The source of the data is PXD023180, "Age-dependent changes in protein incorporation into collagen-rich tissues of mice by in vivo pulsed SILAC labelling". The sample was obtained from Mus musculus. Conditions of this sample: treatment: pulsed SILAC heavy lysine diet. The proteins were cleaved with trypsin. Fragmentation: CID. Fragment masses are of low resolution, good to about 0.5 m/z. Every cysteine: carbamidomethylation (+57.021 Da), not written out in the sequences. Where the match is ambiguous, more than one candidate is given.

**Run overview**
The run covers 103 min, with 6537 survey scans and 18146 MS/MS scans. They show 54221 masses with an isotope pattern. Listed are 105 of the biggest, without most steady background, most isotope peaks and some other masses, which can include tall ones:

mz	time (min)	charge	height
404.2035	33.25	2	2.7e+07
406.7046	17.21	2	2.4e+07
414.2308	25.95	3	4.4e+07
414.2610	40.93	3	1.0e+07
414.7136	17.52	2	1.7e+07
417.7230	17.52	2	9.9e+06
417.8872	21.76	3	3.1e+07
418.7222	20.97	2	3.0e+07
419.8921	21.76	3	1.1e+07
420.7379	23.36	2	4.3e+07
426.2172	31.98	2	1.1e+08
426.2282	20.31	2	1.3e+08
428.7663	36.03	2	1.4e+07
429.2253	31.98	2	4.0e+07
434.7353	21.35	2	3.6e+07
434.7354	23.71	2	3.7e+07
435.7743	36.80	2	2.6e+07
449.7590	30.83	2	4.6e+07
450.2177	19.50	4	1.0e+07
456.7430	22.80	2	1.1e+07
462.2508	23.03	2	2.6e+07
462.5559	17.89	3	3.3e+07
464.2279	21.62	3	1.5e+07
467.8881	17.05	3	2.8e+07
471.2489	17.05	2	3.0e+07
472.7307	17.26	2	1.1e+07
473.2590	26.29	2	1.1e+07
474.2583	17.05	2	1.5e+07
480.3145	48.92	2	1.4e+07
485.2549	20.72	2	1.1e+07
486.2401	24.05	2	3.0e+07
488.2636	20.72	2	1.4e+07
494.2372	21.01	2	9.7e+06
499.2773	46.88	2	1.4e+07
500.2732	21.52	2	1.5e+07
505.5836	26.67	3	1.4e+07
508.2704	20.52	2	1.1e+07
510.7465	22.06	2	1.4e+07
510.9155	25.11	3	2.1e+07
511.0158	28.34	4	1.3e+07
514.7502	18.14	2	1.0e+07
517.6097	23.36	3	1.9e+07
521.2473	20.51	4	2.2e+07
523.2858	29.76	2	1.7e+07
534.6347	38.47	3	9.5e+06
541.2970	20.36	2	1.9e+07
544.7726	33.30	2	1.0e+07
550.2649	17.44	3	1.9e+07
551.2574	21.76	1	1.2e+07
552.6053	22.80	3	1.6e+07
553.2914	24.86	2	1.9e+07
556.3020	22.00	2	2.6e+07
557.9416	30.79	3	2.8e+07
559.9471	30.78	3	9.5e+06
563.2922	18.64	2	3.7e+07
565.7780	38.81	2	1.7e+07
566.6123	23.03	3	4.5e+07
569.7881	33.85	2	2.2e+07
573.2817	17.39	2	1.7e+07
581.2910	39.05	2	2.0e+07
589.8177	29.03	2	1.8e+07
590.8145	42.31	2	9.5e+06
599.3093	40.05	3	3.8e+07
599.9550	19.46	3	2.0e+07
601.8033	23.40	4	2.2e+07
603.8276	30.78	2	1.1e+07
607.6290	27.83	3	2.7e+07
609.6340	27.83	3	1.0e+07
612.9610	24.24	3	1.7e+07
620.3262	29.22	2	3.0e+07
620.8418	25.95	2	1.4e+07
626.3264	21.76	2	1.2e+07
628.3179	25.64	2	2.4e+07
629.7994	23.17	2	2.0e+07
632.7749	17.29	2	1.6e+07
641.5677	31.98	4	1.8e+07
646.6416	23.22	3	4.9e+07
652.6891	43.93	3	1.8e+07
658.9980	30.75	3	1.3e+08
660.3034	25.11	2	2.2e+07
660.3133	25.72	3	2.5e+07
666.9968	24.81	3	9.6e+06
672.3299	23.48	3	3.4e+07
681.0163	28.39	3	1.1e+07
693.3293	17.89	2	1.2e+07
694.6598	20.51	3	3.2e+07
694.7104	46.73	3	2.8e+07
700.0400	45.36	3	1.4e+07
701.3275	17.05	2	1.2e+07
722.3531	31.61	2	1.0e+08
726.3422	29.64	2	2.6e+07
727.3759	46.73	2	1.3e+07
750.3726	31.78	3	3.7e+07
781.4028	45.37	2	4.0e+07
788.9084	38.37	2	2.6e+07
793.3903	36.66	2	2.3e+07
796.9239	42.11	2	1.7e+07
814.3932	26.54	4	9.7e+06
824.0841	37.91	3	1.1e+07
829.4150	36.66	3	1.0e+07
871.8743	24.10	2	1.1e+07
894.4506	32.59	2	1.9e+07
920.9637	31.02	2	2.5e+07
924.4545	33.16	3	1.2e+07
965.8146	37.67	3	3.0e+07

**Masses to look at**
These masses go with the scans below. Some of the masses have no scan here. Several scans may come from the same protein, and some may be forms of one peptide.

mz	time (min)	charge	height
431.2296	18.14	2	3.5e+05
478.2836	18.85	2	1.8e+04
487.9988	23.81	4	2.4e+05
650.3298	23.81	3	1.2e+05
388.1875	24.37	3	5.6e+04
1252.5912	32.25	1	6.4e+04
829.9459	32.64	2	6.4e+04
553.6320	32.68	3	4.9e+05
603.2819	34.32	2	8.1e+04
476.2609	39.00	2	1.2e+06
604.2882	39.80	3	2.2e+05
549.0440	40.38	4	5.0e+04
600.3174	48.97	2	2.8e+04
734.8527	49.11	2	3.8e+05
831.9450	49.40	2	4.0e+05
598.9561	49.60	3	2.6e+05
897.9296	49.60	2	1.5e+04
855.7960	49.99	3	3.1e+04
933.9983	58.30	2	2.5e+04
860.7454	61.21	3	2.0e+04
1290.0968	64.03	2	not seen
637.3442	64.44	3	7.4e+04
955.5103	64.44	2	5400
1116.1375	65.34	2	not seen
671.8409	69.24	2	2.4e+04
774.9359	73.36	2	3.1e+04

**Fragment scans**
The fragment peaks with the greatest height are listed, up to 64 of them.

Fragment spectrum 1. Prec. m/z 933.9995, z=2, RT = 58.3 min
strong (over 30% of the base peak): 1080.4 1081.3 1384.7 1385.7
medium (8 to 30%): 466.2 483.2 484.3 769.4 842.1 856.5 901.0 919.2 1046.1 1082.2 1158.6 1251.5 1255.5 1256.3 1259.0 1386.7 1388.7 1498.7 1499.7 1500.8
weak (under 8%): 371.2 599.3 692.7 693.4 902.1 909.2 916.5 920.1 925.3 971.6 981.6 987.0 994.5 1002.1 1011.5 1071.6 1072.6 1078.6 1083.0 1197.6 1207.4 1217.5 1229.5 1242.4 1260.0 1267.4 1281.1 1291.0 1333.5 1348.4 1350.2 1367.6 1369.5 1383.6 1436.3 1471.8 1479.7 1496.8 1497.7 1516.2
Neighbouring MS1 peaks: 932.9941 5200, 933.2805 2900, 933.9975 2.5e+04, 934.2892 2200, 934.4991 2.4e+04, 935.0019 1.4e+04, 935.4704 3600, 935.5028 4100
Peptide candidates:
#1 LAALNPESNTSGLDIFAK(+6) 99%
Assigned peaks:
m/z 371.2: y3
m/z 484.3: y4
m/z 599.3: y5
m/z 769.4: y7
m/z 856.5: y8
m/z 1071.6: y10
m/z 1158.6: y11
m/z 1384.7: y13
m/z 1498.7: y14
m/z 842.1: y16^2
m/z 483.2: b5
m/z 1011.5: b10
m/z 1383.6: b14
m/z 1496.8: b15
m/z 1367.6: y13-17
m/z 466.2: b5-17
m/z 994.5: b10-17
m/z 1080.4: b11-18
m/z 1251.5: b13-17
m/z 1479.7: b15-17
m/z 1072.6: y10+i
m/z 1081.3: b11-18+i
m/z 1385.7: y13+i
m/z 1499.7: y14+i

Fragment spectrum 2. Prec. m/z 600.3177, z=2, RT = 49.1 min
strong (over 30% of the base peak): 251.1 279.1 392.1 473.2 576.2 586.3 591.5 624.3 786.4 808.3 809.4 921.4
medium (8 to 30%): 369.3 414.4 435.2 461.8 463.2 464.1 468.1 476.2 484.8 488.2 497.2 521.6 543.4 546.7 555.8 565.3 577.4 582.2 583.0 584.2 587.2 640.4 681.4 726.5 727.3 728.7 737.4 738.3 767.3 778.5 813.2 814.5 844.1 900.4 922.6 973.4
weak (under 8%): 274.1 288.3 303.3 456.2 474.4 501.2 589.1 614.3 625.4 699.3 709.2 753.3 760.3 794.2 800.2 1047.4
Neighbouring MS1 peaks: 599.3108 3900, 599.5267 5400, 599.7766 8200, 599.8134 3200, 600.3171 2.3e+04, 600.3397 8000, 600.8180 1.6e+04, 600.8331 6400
Peptide candidates:
#1 DYIALNEDLK(+6) 45%
#2 DYLALNEDLK(+6) 45%
Leucine and isoleucine cannot be told apart here.
Assigned peaks for the first candidate:
m/z 624.3: y5
m/z 737.4: y6
m/z 369.3: y6^2
m/z 808.3: y7
m/z 921.4: y8
m/z 279.1: b2
m/z 392.1: b3
m/z 463.2: b4
m/z 576.2: b5
m/z 1047.4: b9
m/z 251.1: a2
m/z 435.2: a4
m/z 591.5: p-18^2
m/z 577.4: b5+i
m/z 625.4: y5+i
m/z 738.3: y6+i
m/z 809.4: y7+i
m/z 922.6: y8+i

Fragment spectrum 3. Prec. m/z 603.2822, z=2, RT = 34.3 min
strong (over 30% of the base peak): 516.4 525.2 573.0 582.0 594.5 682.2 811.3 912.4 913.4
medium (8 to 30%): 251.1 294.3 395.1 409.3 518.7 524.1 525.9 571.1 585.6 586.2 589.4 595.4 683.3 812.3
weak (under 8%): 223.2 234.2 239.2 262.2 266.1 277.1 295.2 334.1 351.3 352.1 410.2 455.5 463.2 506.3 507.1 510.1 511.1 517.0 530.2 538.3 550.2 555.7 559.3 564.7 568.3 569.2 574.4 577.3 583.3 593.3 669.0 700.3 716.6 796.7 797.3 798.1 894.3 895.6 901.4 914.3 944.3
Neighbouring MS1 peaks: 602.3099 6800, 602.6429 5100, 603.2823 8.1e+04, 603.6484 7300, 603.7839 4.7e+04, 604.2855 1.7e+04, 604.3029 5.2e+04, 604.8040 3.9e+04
Peptide candidates:
#1 (carb)-LHTESGEFSR 85%
Assigned peaks:
m/z 262.2: y2
m/z 409.3: y3
m/z 538.3: y4
m/z 682.2: y6
m/z 811.3: y7
m/z 912.4: y8
m/z 525.2: y9^2
m/z 294.3: b2
m/z 395.1: b3
m/z 524.1: b4
m/z 797.3: b7
m/z 944.3: b8
m/z 577.3: y5-18
m/z 894.3: y8-18
m/z 506.3: b4-18
m/z 593.3: b5-18
m/z 266.1: a2
m/z 516.4: b9^2 or y9-18^2
m/z 594.5: p-18^2
m/z 410.2: y3+i
m/z 683.3: y6+i
m/z 798.1: b7+i
m/z 812.3: y7+i
m/z 913.4: y8+i

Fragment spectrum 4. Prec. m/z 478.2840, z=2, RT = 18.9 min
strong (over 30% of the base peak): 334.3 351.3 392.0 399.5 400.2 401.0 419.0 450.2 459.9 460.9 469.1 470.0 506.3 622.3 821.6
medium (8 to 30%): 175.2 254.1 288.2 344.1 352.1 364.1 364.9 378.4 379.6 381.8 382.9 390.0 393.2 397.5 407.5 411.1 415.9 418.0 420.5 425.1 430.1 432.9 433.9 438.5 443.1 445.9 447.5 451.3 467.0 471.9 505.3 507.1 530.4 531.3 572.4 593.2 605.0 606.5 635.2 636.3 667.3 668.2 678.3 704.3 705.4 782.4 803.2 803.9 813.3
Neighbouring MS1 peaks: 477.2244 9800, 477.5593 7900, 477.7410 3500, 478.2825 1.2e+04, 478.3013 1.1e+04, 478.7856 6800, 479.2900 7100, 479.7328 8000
Peptide candidates:
#1 AAGK(+6)GDVPTK(+6) 99%
Assigned peaks:
m/z 254.1: y2
m/z 351.3: y3
m/z 450.2: y4
m/z 622.3: y6
m/z 813.3: y8
m/z 334.3: b4
m/z 506.3: b6
m/z 469.1: p-18^2
m/z 451.3: y4+i
m/z 507.1: b6+i

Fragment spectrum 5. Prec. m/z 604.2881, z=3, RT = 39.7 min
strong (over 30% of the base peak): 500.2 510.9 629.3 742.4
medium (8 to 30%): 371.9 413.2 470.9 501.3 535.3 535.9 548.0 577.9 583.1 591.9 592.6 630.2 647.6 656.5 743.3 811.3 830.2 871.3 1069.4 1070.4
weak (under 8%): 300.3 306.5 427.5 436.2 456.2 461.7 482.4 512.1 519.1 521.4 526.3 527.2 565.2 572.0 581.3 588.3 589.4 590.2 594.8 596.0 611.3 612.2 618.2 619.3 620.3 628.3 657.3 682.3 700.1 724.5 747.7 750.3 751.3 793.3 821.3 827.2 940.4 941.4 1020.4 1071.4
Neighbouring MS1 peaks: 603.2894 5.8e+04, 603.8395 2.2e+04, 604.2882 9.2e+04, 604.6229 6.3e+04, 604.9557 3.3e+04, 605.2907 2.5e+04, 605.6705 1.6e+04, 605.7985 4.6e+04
Peptide candidates:
#1 ASGEHVTEEEIESLM(ox)K(+6) 99%
Assigned peaks:
m/z 413.2: y3
m/z 500.2: y4
m/z 629.3: y5
m/z 742.4: y6
m/z 371.9: y6^2
m/z 871.3: y7
m/z 436.2: y7^2
m/z 565.2: y9^2
m/z 581.3: b6
m/z 682.3: b7
m/z 811.3: b8
m/z 940.4: b9
m/z 470.9: b9^2
m/z 1069.4: b10
m/z 535.3: b10^2
m/z 591.9: b11^2
m/z 830.2: b15^2
m/z 611.3: y5-18
m/z 793.3: b8-18
m/z 656.5: b12^2 or y11-18^2
m/z 501.3: y4+i
m/z 612.2: y5-18+i
m/z 630.2: y5+i
m/z 743.3: y6+i
m/z 941.4: b9+i
m/z 1070.4: b10+i

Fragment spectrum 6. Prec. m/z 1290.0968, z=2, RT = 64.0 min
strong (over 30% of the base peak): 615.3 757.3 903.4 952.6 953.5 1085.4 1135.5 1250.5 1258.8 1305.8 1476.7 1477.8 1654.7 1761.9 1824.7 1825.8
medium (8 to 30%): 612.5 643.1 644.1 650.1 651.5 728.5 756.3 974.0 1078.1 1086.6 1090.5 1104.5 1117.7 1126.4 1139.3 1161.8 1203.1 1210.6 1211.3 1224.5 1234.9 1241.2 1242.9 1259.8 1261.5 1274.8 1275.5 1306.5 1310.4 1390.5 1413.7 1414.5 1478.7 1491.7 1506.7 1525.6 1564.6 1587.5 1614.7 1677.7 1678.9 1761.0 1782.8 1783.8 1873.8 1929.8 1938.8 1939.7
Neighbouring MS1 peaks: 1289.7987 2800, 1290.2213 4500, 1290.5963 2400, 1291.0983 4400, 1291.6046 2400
Peptide candidates:
#1 (pyro)-QEAPPHIFSISDNAYQFM(ox)LTDR 90%
Assigned peaks:
m/z 651.5: y5
m/z 1274.8: y10
m/z 1476.7: y12
m/z 1234.9: y21^2
m/z 643.1: b6
m/z 756.3: b7
m/z 903.4: b8
m/z 1305.8: b12
m/z 1203.1: b21^2
m/z 1085.4: b10-18
m/z 615.3: a6
m/z 728.5: a7

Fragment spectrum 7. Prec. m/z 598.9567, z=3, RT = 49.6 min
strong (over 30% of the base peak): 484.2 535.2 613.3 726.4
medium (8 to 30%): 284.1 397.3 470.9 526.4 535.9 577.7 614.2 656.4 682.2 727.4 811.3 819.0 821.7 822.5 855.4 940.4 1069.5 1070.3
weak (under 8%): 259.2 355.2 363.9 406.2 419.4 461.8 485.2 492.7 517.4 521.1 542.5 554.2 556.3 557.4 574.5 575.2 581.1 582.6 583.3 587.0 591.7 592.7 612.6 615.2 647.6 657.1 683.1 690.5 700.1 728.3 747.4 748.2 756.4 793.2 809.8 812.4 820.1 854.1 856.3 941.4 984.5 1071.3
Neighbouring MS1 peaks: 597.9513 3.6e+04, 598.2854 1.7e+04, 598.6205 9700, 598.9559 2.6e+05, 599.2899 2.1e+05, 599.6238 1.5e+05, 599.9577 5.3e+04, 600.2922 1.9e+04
Relative to scan 5, this peptide measures about 15.99 Da lighter. Recurring here: scan 5's b7, b8, b9, b9^2, b10, b10^2 and b11^2. Shifted by that mass, divided by the ion's charge: that scan's b15^2 to 821.7, y4 to 484.2, y5 to 613.3, y6 to 726.4, y7 to 855.4.
Peptide candidates:
#1 ASGEHVTEEEIESLMK(+6) 99%
Assigned peaks:
m/z 284.1: y2
m/z 484.2: y4
m/z 613.3: y5
m/z 726.4: y6
m/z 855.4: y7
m/z 984.5: y8
m/z 492.7: y8^2
m/z 819.0: y14^2
m/z 682.2: b7
m/z 811.3: b8
m/z 406.2: b8^2
m/z 940.4: b9
m/z 470.9: b9^2
m/z 1069.5: b10
m/z 535.2: b10^2
m/z 591.7: b11^2
m/z 656.4: b12^2
m/z 756.4: b14^2
m/z 821.7: b15^2
m/z 526.4: b10-18^2
m/z 397.3: y3 or b8-18^2
m/z 485.2: y4+i
m/z 614.2: y5+i
m/z 683.1: b7+i
m/z 727.4: y6+i
m/z 812.4: b8+i
m/z 856.3: y7+i
m/z 941.4: b9+i
m/z 1070.3: b10+i

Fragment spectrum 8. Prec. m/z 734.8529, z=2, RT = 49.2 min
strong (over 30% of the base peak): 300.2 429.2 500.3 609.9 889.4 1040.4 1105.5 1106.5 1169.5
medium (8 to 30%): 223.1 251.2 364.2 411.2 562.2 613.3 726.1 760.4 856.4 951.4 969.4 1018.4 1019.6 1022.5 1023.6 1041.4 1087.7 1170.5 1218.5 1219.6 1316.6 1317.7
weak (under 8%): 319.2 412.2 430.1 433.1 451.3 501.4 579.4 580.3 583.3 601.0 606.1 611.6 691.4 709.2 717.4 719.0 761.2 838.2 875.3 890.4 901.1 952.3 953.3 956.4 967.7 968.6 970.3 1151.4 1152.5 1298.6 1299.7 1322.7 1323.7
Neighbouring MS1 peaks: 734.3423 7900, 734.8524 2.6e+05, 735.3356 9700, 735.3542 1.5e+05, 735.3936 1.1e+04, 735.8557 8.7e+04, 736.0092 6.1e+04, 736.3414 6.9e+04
Peptide candidates:
#1 SYLSEEM(ox)IAEFK(+6) 99%
Assigned peaks:
m/z 300.2: y2
m/z 429.2: y3
m/z 500.3: y4
m/z 613.3: y5
m/z 760.4: y6
m/z 889.4: y7
m/z 1018.4: y8
m/z 1105.5: y9
m/z 1218.5: y10
m/z 609.9: y10^2
m/z 251.2: b2
m/z 364.2: b3
m/z 451.3: b4
m/z 580.3: b5
m/z 709.2: b6
m/z 856.4: b7
m/z 969.4: b8
m/z 1040.4: b9
m/z 1169.5: b10
m/z 1316.6: b11
m/z 411.2: y3-18
m/z 433.1: b4-18
m/z 562.2: b5-18
m/z 951.4: b8-18
m/z 1022.5: b9-18
m/z 1151.4: b10-18
m/z 1298.6: b11-18
m/z 223.1: a2
m/z 726.1: p-18^2
m/z 430.1: y3+i
m/z 501.4: y4+i
m/z 761.2: y6+i
m/z 890.4: y7+i
m/z 952.3: b8-18+i
m/z 970.3: b8+i
m/z 1023.6: b9-18+i
m/z 1041.4: b9+i
m/z 1106.5: y9+i
m/z 1152.5: b10-18+i
m/z 1170.5: b10+i
m/z 1219.6: y10+i
m/z 1299.7: b11-18+i
m/z 1317.7: b11+i

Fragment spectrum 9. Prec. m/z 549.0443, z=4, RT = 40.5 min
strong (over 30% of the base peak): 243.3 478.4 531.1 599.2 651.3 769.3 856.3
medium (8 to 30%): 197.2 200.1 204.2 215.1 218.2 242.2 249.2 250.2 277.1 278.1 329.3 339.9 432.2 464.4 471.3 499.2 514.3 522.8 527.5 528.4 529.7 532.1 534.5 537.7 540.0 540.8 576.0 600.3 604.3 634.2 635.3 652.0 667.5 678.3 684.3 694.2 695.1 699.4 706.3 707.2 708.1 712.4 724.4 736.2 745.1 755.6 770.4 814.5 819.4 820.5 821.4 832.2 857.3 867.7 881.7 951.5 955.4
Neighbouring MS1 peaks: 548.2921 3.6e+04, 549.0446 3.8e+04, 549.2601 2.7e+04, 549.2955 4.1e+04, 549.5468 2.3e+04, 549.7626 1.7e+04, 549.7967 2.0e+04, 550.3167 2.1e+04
Peptide candidates:
#1 IEAQNKPFDAKSSVFVVDAK 99%
Assigned peaks:
m/z 218.2: y2
m/z 432.2: y4
m/z 531.1: y5
m/z 678.3: y6
m/z 951.5: y9
m/z 576.0: y11^2
m/z 707.2: y13^2
m/z 755.6: y14^2
m/z 819.4: y15^2
m/z 651.3: y18^3
m/z 243.3: b2
m/z 684.3: b6
m/z 832.2: b15^2
m/z 881.7: b16^2
m/z 514.3: y5-17
m/z 215.1: a2
m/z 532.1: y5+i

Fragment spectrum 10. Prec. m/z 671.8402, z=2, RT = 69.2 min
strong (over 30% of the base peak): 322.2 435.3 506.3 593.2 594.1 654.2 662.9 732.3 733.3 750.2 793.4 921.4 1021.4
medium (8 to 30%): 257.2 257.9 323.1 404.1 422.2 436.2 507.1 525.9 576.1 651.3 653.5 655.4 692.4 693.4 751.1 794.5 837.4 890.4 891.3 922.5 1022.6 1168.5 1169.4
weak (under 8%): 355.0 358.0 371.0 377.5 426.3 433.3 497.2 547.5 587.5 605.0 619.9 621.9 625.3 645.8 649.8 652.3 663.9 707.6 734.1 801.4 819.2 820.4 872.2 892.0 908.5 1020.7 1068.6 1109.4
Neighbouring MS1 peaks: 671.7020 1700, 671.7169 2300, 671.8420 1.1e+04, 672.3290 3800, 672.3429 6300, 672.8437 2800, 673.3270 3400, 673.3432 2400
Peptide candidates:
#1 (carb)-GSSFQTVSALFR 85%
Assigned peaks:
m/z 322.2: y2
m/z 435.3: y3
m/z 506.3: y4
m/z 593.2: y5
m/z 692.4: y6
m/z 793.4: y7
m/z 921.4: y8
m/z 1068.6: y9
m/z 621.9: y11^2
m/z 422.2: b4
m/z 651.3: b6
m/z 750.2: b7
m/z 837.4: b8
m/z 908.5: b9
m/z 1021.4: b10
m/z 1168.5: b11
m/z 525.9: y9-18^2
m/z 257.2: b3-18
m/z 404.1: b4-18
m/z 732.3: b7-18
m/z 819.2: b8-18
m/z 820.4: b8-17
m/z 890.4: b9-18
m/z 662.9: p-18^2
m/z 436.2: y3+i
m/z 507.1: y4+i
m/z 652.3: b6+i
m/z 693.4: y6+i
m/z 733.3: b7-18+i
m/z 751.1: b7+i
m/z 794.5: y7+i
m/z 922.5: y8+i
m/z 1022.6: b10+i

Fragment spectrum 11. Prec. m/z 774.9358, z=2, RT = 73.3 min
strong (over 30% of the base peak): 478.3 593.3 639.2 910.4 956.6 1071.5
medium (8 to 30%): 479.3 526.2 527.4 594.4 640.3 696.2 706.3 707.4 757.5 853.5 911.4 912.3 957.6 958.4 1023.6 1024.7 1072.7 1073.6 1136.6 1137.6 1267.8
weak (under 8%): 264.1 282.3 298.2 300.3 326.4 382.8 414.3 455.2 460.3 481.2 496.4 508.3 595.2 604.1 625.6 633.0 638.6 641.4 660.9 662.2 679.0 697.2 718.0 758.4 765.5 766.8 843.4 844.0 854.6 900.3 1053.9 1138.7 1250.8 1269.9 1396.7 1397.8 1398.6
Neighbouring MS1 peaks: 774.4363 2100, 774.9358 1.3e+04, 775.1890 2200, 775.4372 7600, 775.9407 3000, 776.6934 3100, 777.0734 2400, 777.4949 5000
Peptide candidates:
#1 DLAILLGM(ox)LDPVEK(+6) 99%
Assigned peaks:
m/z 478.3: y4
m/z 593.3: y5
m/z 706.3: y6
m/z 853.5: y7
m/z 910.4: y8
m/z 1023.6: y9
m/z 1136.6: y10
m/z 625.6: y11^2
m/z 660.9: y12^2
m/z 300.3: b3
m/z 526.2: b5
m/z 639.2: b6
m/z 696.2: b7
m/z 843.4: b8
m/z 956.6: b9
m/z 1071.5: b10
m/z 1267.8: b12
m/z 1396.7: b13
m/z 264.1: y2-18
m/z 460.3: y4-18
m/z 508.3: b5-18
m/z 479.3: y4+i
m/z 594.4: y5+i
m/z 640.3: b6+i
m/z 911.4: y8+i
m/z 957.6: b9+i
m/z 1024.7: y9+i
m/z 1072.7: b10+i
m/z 1397.8: b13+i

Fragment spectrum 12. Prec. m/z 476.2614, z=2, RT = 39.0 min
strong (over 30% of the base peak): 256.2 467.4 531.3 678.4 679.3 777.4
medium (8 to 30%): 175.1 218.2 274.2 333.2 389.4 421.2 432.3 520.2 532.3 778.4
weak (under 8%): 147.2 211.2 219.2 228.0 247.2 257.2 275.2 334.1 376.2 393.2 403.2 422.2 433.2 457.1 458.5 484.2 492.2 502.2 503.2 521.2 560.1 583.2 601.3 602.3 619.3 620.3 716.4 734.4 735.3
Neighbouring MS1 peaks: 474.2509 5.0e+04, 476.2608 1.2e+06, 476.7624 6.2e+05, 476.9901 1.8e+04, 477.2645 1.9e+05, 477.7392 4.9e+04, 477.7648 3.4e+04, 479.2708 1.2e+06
Compared with scan 9, the neutral mass is about 1241.64 Da lighter. Shared peaks include that scan's y2, y4, y5 and y6.
Peptide candidates:
#1 SSVFVVDAK 99%
Assigned peaks:
m/z 218.2: y2
m/z 333.2: y3
m/z 432.3: y4
m/z 531.3: y5
m/z 678.4: y6
m/z 777.4: y7
m/z 389.4: y7^2
m/z 175.1: b2
m/z 274.2: b3
m/z 421.2: b4
m/z 520.2: b5
m/z 619.3: b6
m/z 734.4: b7
m/z 256.2: b3-18
m/z 403.2: b4-18
m/z 502.2: b5-18
m/z 601.3: b6-18
m/z 716.4: b7-18
m/z 393.2: a4
m/z 467.4: p-18^2
m/z 422.2: b4+i
m/z 433.2: y4+i
m/z 503.2: b5-18+i
m/z 521.2: b5+i
m/z 532.3: y5+i
m/z 602.3: b6-18+i
m/z 620.3: b6+i
m/z 679.3: y6+i
m/z 735.3: b7+i
m/z 778.4: y7+i

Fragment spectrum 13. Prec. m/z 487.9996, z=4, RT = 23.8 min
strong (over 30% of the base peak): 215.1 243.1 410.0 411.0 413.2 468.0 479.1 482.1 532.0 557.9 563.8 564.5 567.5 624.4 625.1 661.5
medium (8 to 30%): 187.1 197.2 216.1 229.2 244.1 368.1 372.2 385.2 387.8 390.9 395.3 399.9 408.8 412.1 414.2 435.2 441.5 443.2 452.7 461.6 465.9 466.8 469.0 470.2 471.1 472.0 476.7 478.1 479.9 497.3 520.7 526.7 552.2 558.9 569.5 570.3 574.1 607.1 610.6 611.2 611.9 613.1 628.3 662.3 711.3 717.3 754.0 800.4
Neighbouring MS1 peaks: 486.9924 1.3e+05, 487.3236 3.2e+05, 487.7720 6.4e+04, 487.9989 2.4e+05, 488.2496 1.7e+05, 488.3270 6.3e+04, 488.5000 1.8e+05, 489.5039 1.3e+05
Peptide candidates:
#1 LEEAGGATSAQIEM(ox)NKKR 99%
Assigned peaks:
m/z 468.0: y7^2
m/z 532.0: y8^2
m/z 567.5: y9^2
m/z 661.5: y11^2
m/z 754.0: y14^2
m/z 243.1: b2
m/z 372.2: b3
m/z 443.2: b4
m/z 628.3: b7
m/z 408.8: b9^2
m/z 413.2: y3-18
m/z 215.1: a2
m/z 414.2: y3-18+i

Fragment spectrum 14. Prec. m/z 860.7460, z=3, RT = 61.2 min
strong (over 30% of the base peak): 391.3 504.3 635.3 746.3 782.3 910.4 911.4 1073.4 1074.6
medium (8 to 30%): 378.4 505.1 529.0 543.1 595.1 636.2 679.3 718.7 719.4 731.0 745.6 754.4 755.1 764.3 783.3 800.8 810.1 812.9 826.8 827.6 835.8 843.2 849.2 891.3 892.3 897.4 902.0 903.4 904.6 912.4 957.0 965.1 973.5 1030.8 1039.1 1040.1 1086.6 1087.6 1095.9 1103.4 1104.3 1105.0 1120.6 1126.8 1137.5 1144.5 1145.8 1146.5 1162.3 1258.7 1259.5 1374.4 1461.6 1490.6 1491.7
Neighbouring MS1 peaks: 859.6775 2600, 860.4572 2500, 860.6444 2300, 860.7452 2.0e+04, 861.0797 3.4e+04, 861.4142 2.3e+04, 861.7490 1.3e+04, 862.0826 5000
Peptide candidates:
#1 QEAPPHIFSISDNAYQFMLTDR 99%
Assigned peaks:
m/z 391.3: y3
m/z 504.3: y4
m/z 635.3: y5
m/z 782.3: y6
m/z 910.4: y7
m/z 1073.4: y8
m/z 1144.5: y9
m/z 1258.7: y10
m/z 731.0: y12^2
m/z 904.6: y15^2
m/z 1126.8: y19^2
m/z 1162.3: y20^2
m/z 1120.6: b10
m/z 718.7: b13^2
m/z 754.4: b14^2
m/z 835.8: b15^2
m/z 973.5: b17^2
m/z 1039.1: b18^2
m/z 1095.9: b19^2
m/z 1146.5: b20^2
m/z 764.3: y6-18
m/z 903.4: b8-17
m/z 1086.6: b19-18^2
m/z 505.1: y4+i
m/z 636.2: y5+i
m/z 783.3: y6+i
m/z 911.4: y7+i
m/z 1074.6: y8+i
m/z 1259.5: y10+i

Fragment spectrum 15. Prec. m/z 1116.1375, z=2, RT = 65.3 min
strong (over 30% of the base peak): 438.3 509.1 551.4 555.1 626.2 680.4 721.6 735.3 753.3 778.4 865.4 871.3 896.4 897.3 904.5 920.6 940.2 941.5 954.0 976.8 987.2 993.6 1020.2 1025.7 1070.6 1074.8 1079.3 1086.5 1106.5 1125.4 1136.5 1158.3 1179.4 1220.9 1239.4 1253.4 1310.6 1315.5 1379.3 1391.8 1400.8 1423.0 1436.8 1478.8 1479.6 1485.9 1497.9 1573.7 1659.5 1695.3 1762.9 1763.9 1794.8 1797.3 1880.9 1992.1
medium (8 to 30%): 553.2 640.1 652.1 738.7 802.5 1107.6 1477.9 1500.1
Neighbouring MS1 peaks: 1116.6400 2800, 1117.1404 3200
Peptide candidates:
#1 AVGIQGNLSGDLLQSGGLLVVSK(+6) 99%
Assigned peaks:
m/z 438.3: y4
m/z 551.4: y5
m/z 721.6: y7
m/z 778.4: y8
m/z 865.4: y9
m/z 993.6: y10
m/z 1106.5: y11
m/z 1391.8: y14
m/z 1478.8: y15
m/z 1762.9: y18
m/z 640.1: b7
m/z 753.3: b8
m/z 897.3: b10
m/z 1125.4: b12
m/z 1992.1: b21
m/z 509.1: b6-17
m/z 735.3: b8-18
m/z 1107.6: y11+i
m/z 1479.6: y15+i
m/z 1763.9: y18+i

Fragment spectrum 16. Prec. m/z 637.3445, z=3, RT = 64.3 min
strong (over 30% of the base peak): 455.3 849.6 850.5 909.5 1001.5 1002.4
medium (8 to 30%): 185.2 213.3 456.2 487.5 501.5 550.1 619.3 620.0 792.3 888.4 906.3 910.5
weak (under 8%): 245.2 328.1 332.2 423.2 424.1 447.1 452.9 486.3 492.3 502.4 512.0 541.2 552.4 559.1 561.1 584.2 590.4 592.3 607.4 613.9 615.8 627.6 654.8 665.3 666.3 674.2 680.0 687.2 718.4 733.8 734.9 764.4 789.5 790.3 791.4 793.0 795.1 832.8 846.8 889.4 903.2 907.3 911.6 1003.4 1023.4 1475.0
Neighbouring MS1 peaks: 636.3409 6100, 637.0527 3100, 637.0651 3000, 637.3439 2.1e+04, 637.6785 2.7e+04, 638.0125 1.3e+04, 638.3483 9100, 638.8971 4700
Peptide candidates:
#1 VLDFEHFLPM(ox)LQTVAK(+6) 90%
#2 VLDFEHFLP(ox)MLQTVAK(+6) 5%
The peaks do not settle the modification site.
Assigned peaks for the first candidate:
m/z 552.4: y5
m/z 665.3: y6
m/z 909.5: y8
m/z 455.3: y8^2
m/z 512.0: y9^2
m/z 718.4: y12^2
m/z 792.3: y13^2
m/z 849.6: y14^2
m/z 906.3: y15^2
m/z 328.1: b3
m/z 888.4: b7
m/z 1001.5: b8
m/z 501.5: b8^2
m/z 550.1: b9^2
m/z 680.0: b11^2
m/z 492.3: b8-18^2
m/z 185.2: a2
m/z 889.4: b7+i
m/z 910.5: y8+i
m/z 1002.4: b8+i

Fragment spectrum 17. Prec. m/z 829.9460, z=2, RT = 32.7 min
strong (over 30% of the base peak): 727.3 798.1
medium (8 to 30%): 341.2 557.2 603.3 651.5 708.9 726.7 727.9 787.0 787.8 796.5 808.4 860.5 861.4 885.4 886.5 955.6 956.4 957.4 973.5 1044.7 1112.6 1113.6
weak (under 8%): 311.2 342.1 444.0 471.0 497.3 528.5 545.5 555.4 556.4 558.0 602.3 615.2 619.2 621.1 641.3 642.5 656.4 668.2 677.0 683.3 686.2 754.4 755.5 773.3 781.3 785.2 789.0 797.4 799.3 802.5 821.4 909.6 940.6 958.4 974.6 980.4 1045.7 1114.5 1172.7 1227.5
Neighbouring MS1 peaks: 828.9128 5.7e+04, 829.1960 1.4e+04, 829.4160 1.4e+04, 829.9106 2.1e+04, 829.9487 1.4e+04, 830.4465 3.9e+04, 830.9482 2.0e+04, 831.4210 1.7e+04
Peptide candidates:
#1 IEDEQALGM(ox)QLQK(+6)K(+6) 99%
Assigned peaks:
m/z 528.5: y4
m/z 656.4: y5
m/z 860.5: y7
m/z 973.5: y8
m/z 1044.7: y9
m/z 1172.7: y10
m/z 651.5: y11^2
m/z 708.9: y12^2
m/z 615.2: b5
m/z 686.2: b6
m/z 955.6: y8-18
m/z 668.2: b6-18
m/z 781.3: b7-18
m/z 1113.6: b10-18
m/z 1227.5: b11-17
m/z 861.4: y7+i
m/z 974.6: y8+i
m/z 1045.7: y9+i

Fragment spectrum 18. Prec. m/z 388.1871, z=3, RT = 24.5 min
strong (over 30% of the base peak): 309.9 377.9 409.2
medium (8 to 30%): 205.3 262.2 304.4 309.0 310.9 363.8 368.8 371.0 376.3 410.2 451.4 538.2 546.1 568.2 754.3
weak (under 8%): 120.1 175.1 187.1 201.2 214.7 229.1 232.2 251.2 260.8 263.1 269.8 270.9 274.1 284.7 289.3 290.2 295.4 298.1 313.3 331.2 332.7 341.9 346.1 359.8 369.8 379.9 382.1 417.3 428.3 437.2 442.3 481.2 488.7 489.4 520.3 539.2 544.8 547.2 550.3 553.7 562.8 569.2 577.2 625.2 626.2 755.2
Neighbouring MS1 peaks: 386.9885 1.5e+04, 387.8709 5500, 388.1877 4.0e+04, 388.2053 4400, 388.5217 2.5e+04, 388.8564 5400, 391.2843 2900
Relative to scan 3, this peptide measures about 43.01 Da lighter. Shared peaks include that scan's y2, y3 and y4. Shifted by that mass: scan 3's b2 to 251.2, b4 to 481.2, b7 to 754.3.
Peptide candidates:
#1 LHTESGEFSR 99%
Assigned peaks:
m/z 175.1: y1
m/z 262.2: y2
m/z 409.2: y3
m/z 205.3: y3^2
m/z 538.2: y4
m/z 298.1: y5^2
m/z 251.2: b2
m/z 481.2: b4
m/z 568.2: b5
m/z 625.2: b6
m/z 754.3: b7
m/z 377.9: b7^2
m/z 451.4: b8^2
m/z 304.4: b6-18^2
m/z 368.8: b7-18^2
m/z 120.1: Imm-F
m/z 410.2: y3+i
m/z 569.2: b5+i
m/z 626.2: b6+i
m/z 755.2: b7+i

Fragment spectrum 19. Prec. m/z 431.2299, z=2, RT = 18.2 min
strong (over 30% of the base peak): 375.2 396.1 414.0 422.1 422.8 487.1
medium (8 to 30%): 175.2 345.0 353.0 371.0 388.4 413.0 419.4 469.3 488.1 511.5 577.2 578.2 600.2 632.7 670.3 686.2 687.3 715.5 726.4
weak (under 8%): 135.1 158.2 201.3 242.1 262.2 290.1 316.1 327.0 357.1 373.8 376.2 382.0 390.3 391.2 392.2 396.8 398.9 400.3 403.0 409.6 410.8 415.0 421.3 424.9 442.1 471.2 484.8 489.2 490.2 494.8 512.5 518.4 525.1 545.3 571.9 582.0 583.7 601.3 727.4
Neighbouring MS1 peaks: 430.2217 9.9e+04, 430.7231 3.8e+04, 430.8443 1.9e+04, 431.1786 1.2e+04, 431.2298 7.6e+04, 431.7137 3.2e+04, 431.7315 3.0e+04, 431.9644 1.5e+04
Peptide candidates:
#1 QRSDLSR 98%
Assigned peaks:
m/z 175.2: y1
m/z 262.2: y2
m/z 375.2: y3
m/z 490.2: y4
m/z 577.2: y5
m/z 487.1: b4
m/z 600.2: b5
m/z 357.1: y3-18
m/z 469.3: b4-18
m/z 670.3: b6-17
m/z 422.1: p-18^2
m/z 376.2: y3+i
m/z 488.1: b4+i
m/z 601.3: b5+i

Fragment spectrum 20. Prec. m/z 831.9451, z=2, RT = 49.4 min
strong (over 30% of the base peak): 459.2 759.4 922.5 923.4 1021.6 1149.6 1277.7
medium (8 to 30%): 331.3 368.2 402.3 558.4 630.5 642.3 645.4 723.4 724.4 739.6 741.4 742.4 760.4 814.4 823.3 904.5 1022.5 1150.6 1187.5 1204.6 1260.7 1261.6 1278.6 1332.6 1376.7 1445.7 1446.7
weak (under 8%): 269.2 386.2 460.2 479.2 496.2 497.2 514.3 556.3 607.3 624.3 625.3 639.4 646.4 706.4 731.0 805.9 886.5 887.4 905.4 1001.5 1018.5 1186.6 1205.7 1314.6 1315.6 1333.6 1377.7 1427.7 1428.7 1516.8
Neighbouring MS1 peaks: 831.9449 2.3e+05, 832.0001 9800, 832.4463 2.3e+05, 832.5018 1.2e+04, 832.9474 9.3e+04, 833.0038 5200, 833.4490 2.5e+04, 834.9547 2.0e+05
Peptide candidates:
#1 GQTVQQVYNSVGALAK 99%
Assigned peaks:
m/z 331.3: y3
m/z 402.3: y4
m/z 459.2: y5
m/z 558.4: y6
m/z 645.4: y7
m/z 759.4: y8
m/z 922.5: y9
m/z 1021.6: y10
m/z 1149.6: y11
m/z 1277.7: y12
m/z 639.4: y12^2
m/z 1376.7: y13
m/z 739.6: y14^2
m/z 386.2: b4
m/z 514.3: b5
m/z 642.3: b6
m/z 741.4: b7
m/z 904.5: b8
m/z 1018.5: b9
m/z 1204.6: b11
m/z 1261.6: b12
m/z 1332.6: b13
m/z 1445.7: b14
m/z 1516.8: b15
m/z 1260.7: y12-17
m/z 630.5: y12-18^2
m/z 269.2: b3-18
m/z 368.2: b4-18
m/z 496.2: b5-18
m/z 624.3: b6-18
m/z 625.3: b6-17
m/z 723.4: b7-18
m/z 724.4: b7-17
m/z 886.5: b8-18
m/z 1001.5: b9-17
m/z 1186.6: b11-18
m/z 1187.5: b11-17
m/z 1314.6: b13-18
m/z 1315.6: b13-17
m/z 1427.7: b14-18
m/z 1428.7: b14-17
m/z 460.2: y5+i
m/z 646.4: y7+i
m/z 760.4: y8+i
m/z 923.4: y9+i
m/z 1022.5: y10+i
m/z 1150.6: y11+i
m/z 1205.7: b11+i
m/z 1278.6: y12+i
m/z 1333.6: b13+i
m/z 1377.7: y13+i
m/z 1446.7: b14+i

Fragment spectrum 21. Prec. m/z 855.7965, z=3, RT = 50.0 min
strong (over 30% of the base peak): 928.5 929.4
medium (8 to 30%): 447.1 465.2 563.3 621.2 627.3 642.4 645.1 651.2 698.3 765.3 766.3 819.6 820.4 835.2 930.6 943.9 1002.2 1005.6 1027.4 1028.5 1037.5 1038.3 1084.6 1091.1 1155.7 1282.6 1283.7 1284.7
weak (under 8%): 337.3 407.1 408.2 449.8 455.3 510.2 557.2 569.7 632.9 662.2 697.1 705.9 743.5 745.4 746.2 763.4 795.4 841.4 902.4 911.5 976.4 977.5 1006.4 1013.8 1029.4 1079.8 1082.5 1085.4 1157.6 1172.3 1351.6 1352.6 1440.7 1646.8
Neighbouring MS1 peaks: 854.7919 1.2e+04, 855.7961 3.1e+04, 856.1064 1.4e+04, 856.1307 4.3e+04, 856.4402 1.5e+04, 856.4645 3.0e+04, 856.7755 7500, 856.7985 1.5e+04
Peptide candidates:
#1 VGNEYVTK(+6)GQTVQQVYNSVGALAK(+6) 99%
Assigned peaks:
m/z 337.3: y3
m/z 408.2: y4
m/z 465.2: y5
m/z 651.2: y7
m/z 765.3: y8
m/z 928.5: y9
m/z 1027.4: y10
m/z 1155.7: y11
m/z 1283.7: y12
m/z 642.4: y12^2
m/z 835.2: y16^2
m/z 1002.2: y19^2
m/z 563.3: b5
m/z 662.2: b6
m/z 763.4: b7
m/z 1082.5: b10
m/z 1282.6: b12
m/z 705.9: b13^2
m/z 819.6: b15^2
m/z 1079.8: b20^2
m/z 447.1: y5-18
m/z 911.5: y9-17
m/z 645.1: b6-17
m/z 745.4: b7-18
m/z 632.9: b12-18^2
m/z 929.4: y9+i
m/z 1028.5: y10+i
m/z 1284.7: y12+i

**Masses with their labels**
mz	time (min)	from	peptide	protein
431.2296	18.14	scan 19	QRSDLSR	Myh4 (or a close relative)
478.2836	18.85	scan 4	AAGK(+6)GDVPTK(+6)	Rpl7a
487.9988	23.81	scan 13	LEEAGGATSAQIEM(ox)NKKR	Myh4 (or a close relative)
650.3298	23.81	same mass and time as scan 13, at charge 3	LEEAGGATSAQIEM(ox)NKKR	Myh4 (or a close relative)
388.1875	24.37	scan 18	LHTESGEFSR	Myh4
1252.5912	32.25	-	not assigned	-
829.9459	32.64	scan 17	IEDEQALGM(ox)QLQK(+6)K(+6)	Myh4 (or a close relative)
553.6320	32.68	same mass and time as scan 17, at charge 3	IEDEQALGM(ox)QLQK(+6)K(+6)	Myh4 (or a close relative)
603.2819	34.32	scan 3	(carb)-LHTESGEFSR	Myh4
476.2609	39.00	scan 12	SSVFVVDAK	Myh4 (or a close relative)
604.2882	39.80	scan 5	ASGEHVTEEEIESLM(ox)K(+6)	Tnnc2
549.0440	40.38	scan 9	IEAQNKPFDAKSSVFVVDAK	Myh4 (or a close relative)
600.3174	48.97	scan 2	DYIALNEDLK(+6) (I or L uncertain)	H2-K1 (or a close relative)
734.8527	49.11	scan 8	SYLSEEM(ox)IAEFK(+6)	Tnnc2
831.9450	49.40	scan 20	GQTVQQVYNSVGALAK	Myh4 (or a close relative)
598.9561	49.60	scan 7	ASGEHVTEEEIESLMK(+6)	Tnnc2
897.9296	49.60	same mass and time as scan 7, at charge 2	ASGEHVTEEEIESLMK(+6)	Tnnc2
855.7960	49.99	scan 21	VGNEYVTK(+6)GQTVQQVYNSVGALAK(+6)	Myh4 (or a close relative)
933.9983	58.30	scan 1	LAALNPESNTSGLDIFAK(+6)	Clic1
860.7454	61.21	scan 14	QEAPPHIFSISDNAYQFMLTDR	Myh4 (or a close relative)
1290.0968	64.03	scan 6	(pyro)-QEAPPHIFSISDNAYQFM(ox)LTDR	Myh4 (or a close relative)
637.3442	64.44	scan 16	VLDFEHFLPM(ox)LQTVAK(+6) (site uncertain)	Myl6
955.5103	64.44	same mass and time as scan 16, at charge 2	VLDFEHFLPM(ox)LQTVAK(+6) (site uncertain)	Myl6
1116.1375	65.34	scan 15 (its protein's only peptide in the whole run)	AVGIQGNLSGDLLQSGGLLVVSK(+6)	Prxl2b (rests on one peptide)
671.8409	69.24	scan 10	(carb)-GSSFQTVSALFR	Myh4 (or a close relative)
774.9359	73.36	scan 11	DLAILLGM(ox)LDPVEK(+6)	Prdx6

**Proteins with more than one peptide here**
- Scans 3, 6, 9, 10, 12, 13, 14, 17, 18, 19, 20 and 21: 10 peptides of Myosin-4 (Myh4, Q5SX39). These scans cover residues 25-44, 149-170, 409-432, 645-656, 1098-1111, 1139-1145, 1154-1171 and 1284-1293 of its 1939 residues. 9 of the peptides could also come from a close relative.
- Scans 5, 7 and 8: 2 peptides of Troponin C, skeletal muscle (Tnnc2, P20801). These scans cover residues 10-21 and 122-137 of its 160 residues.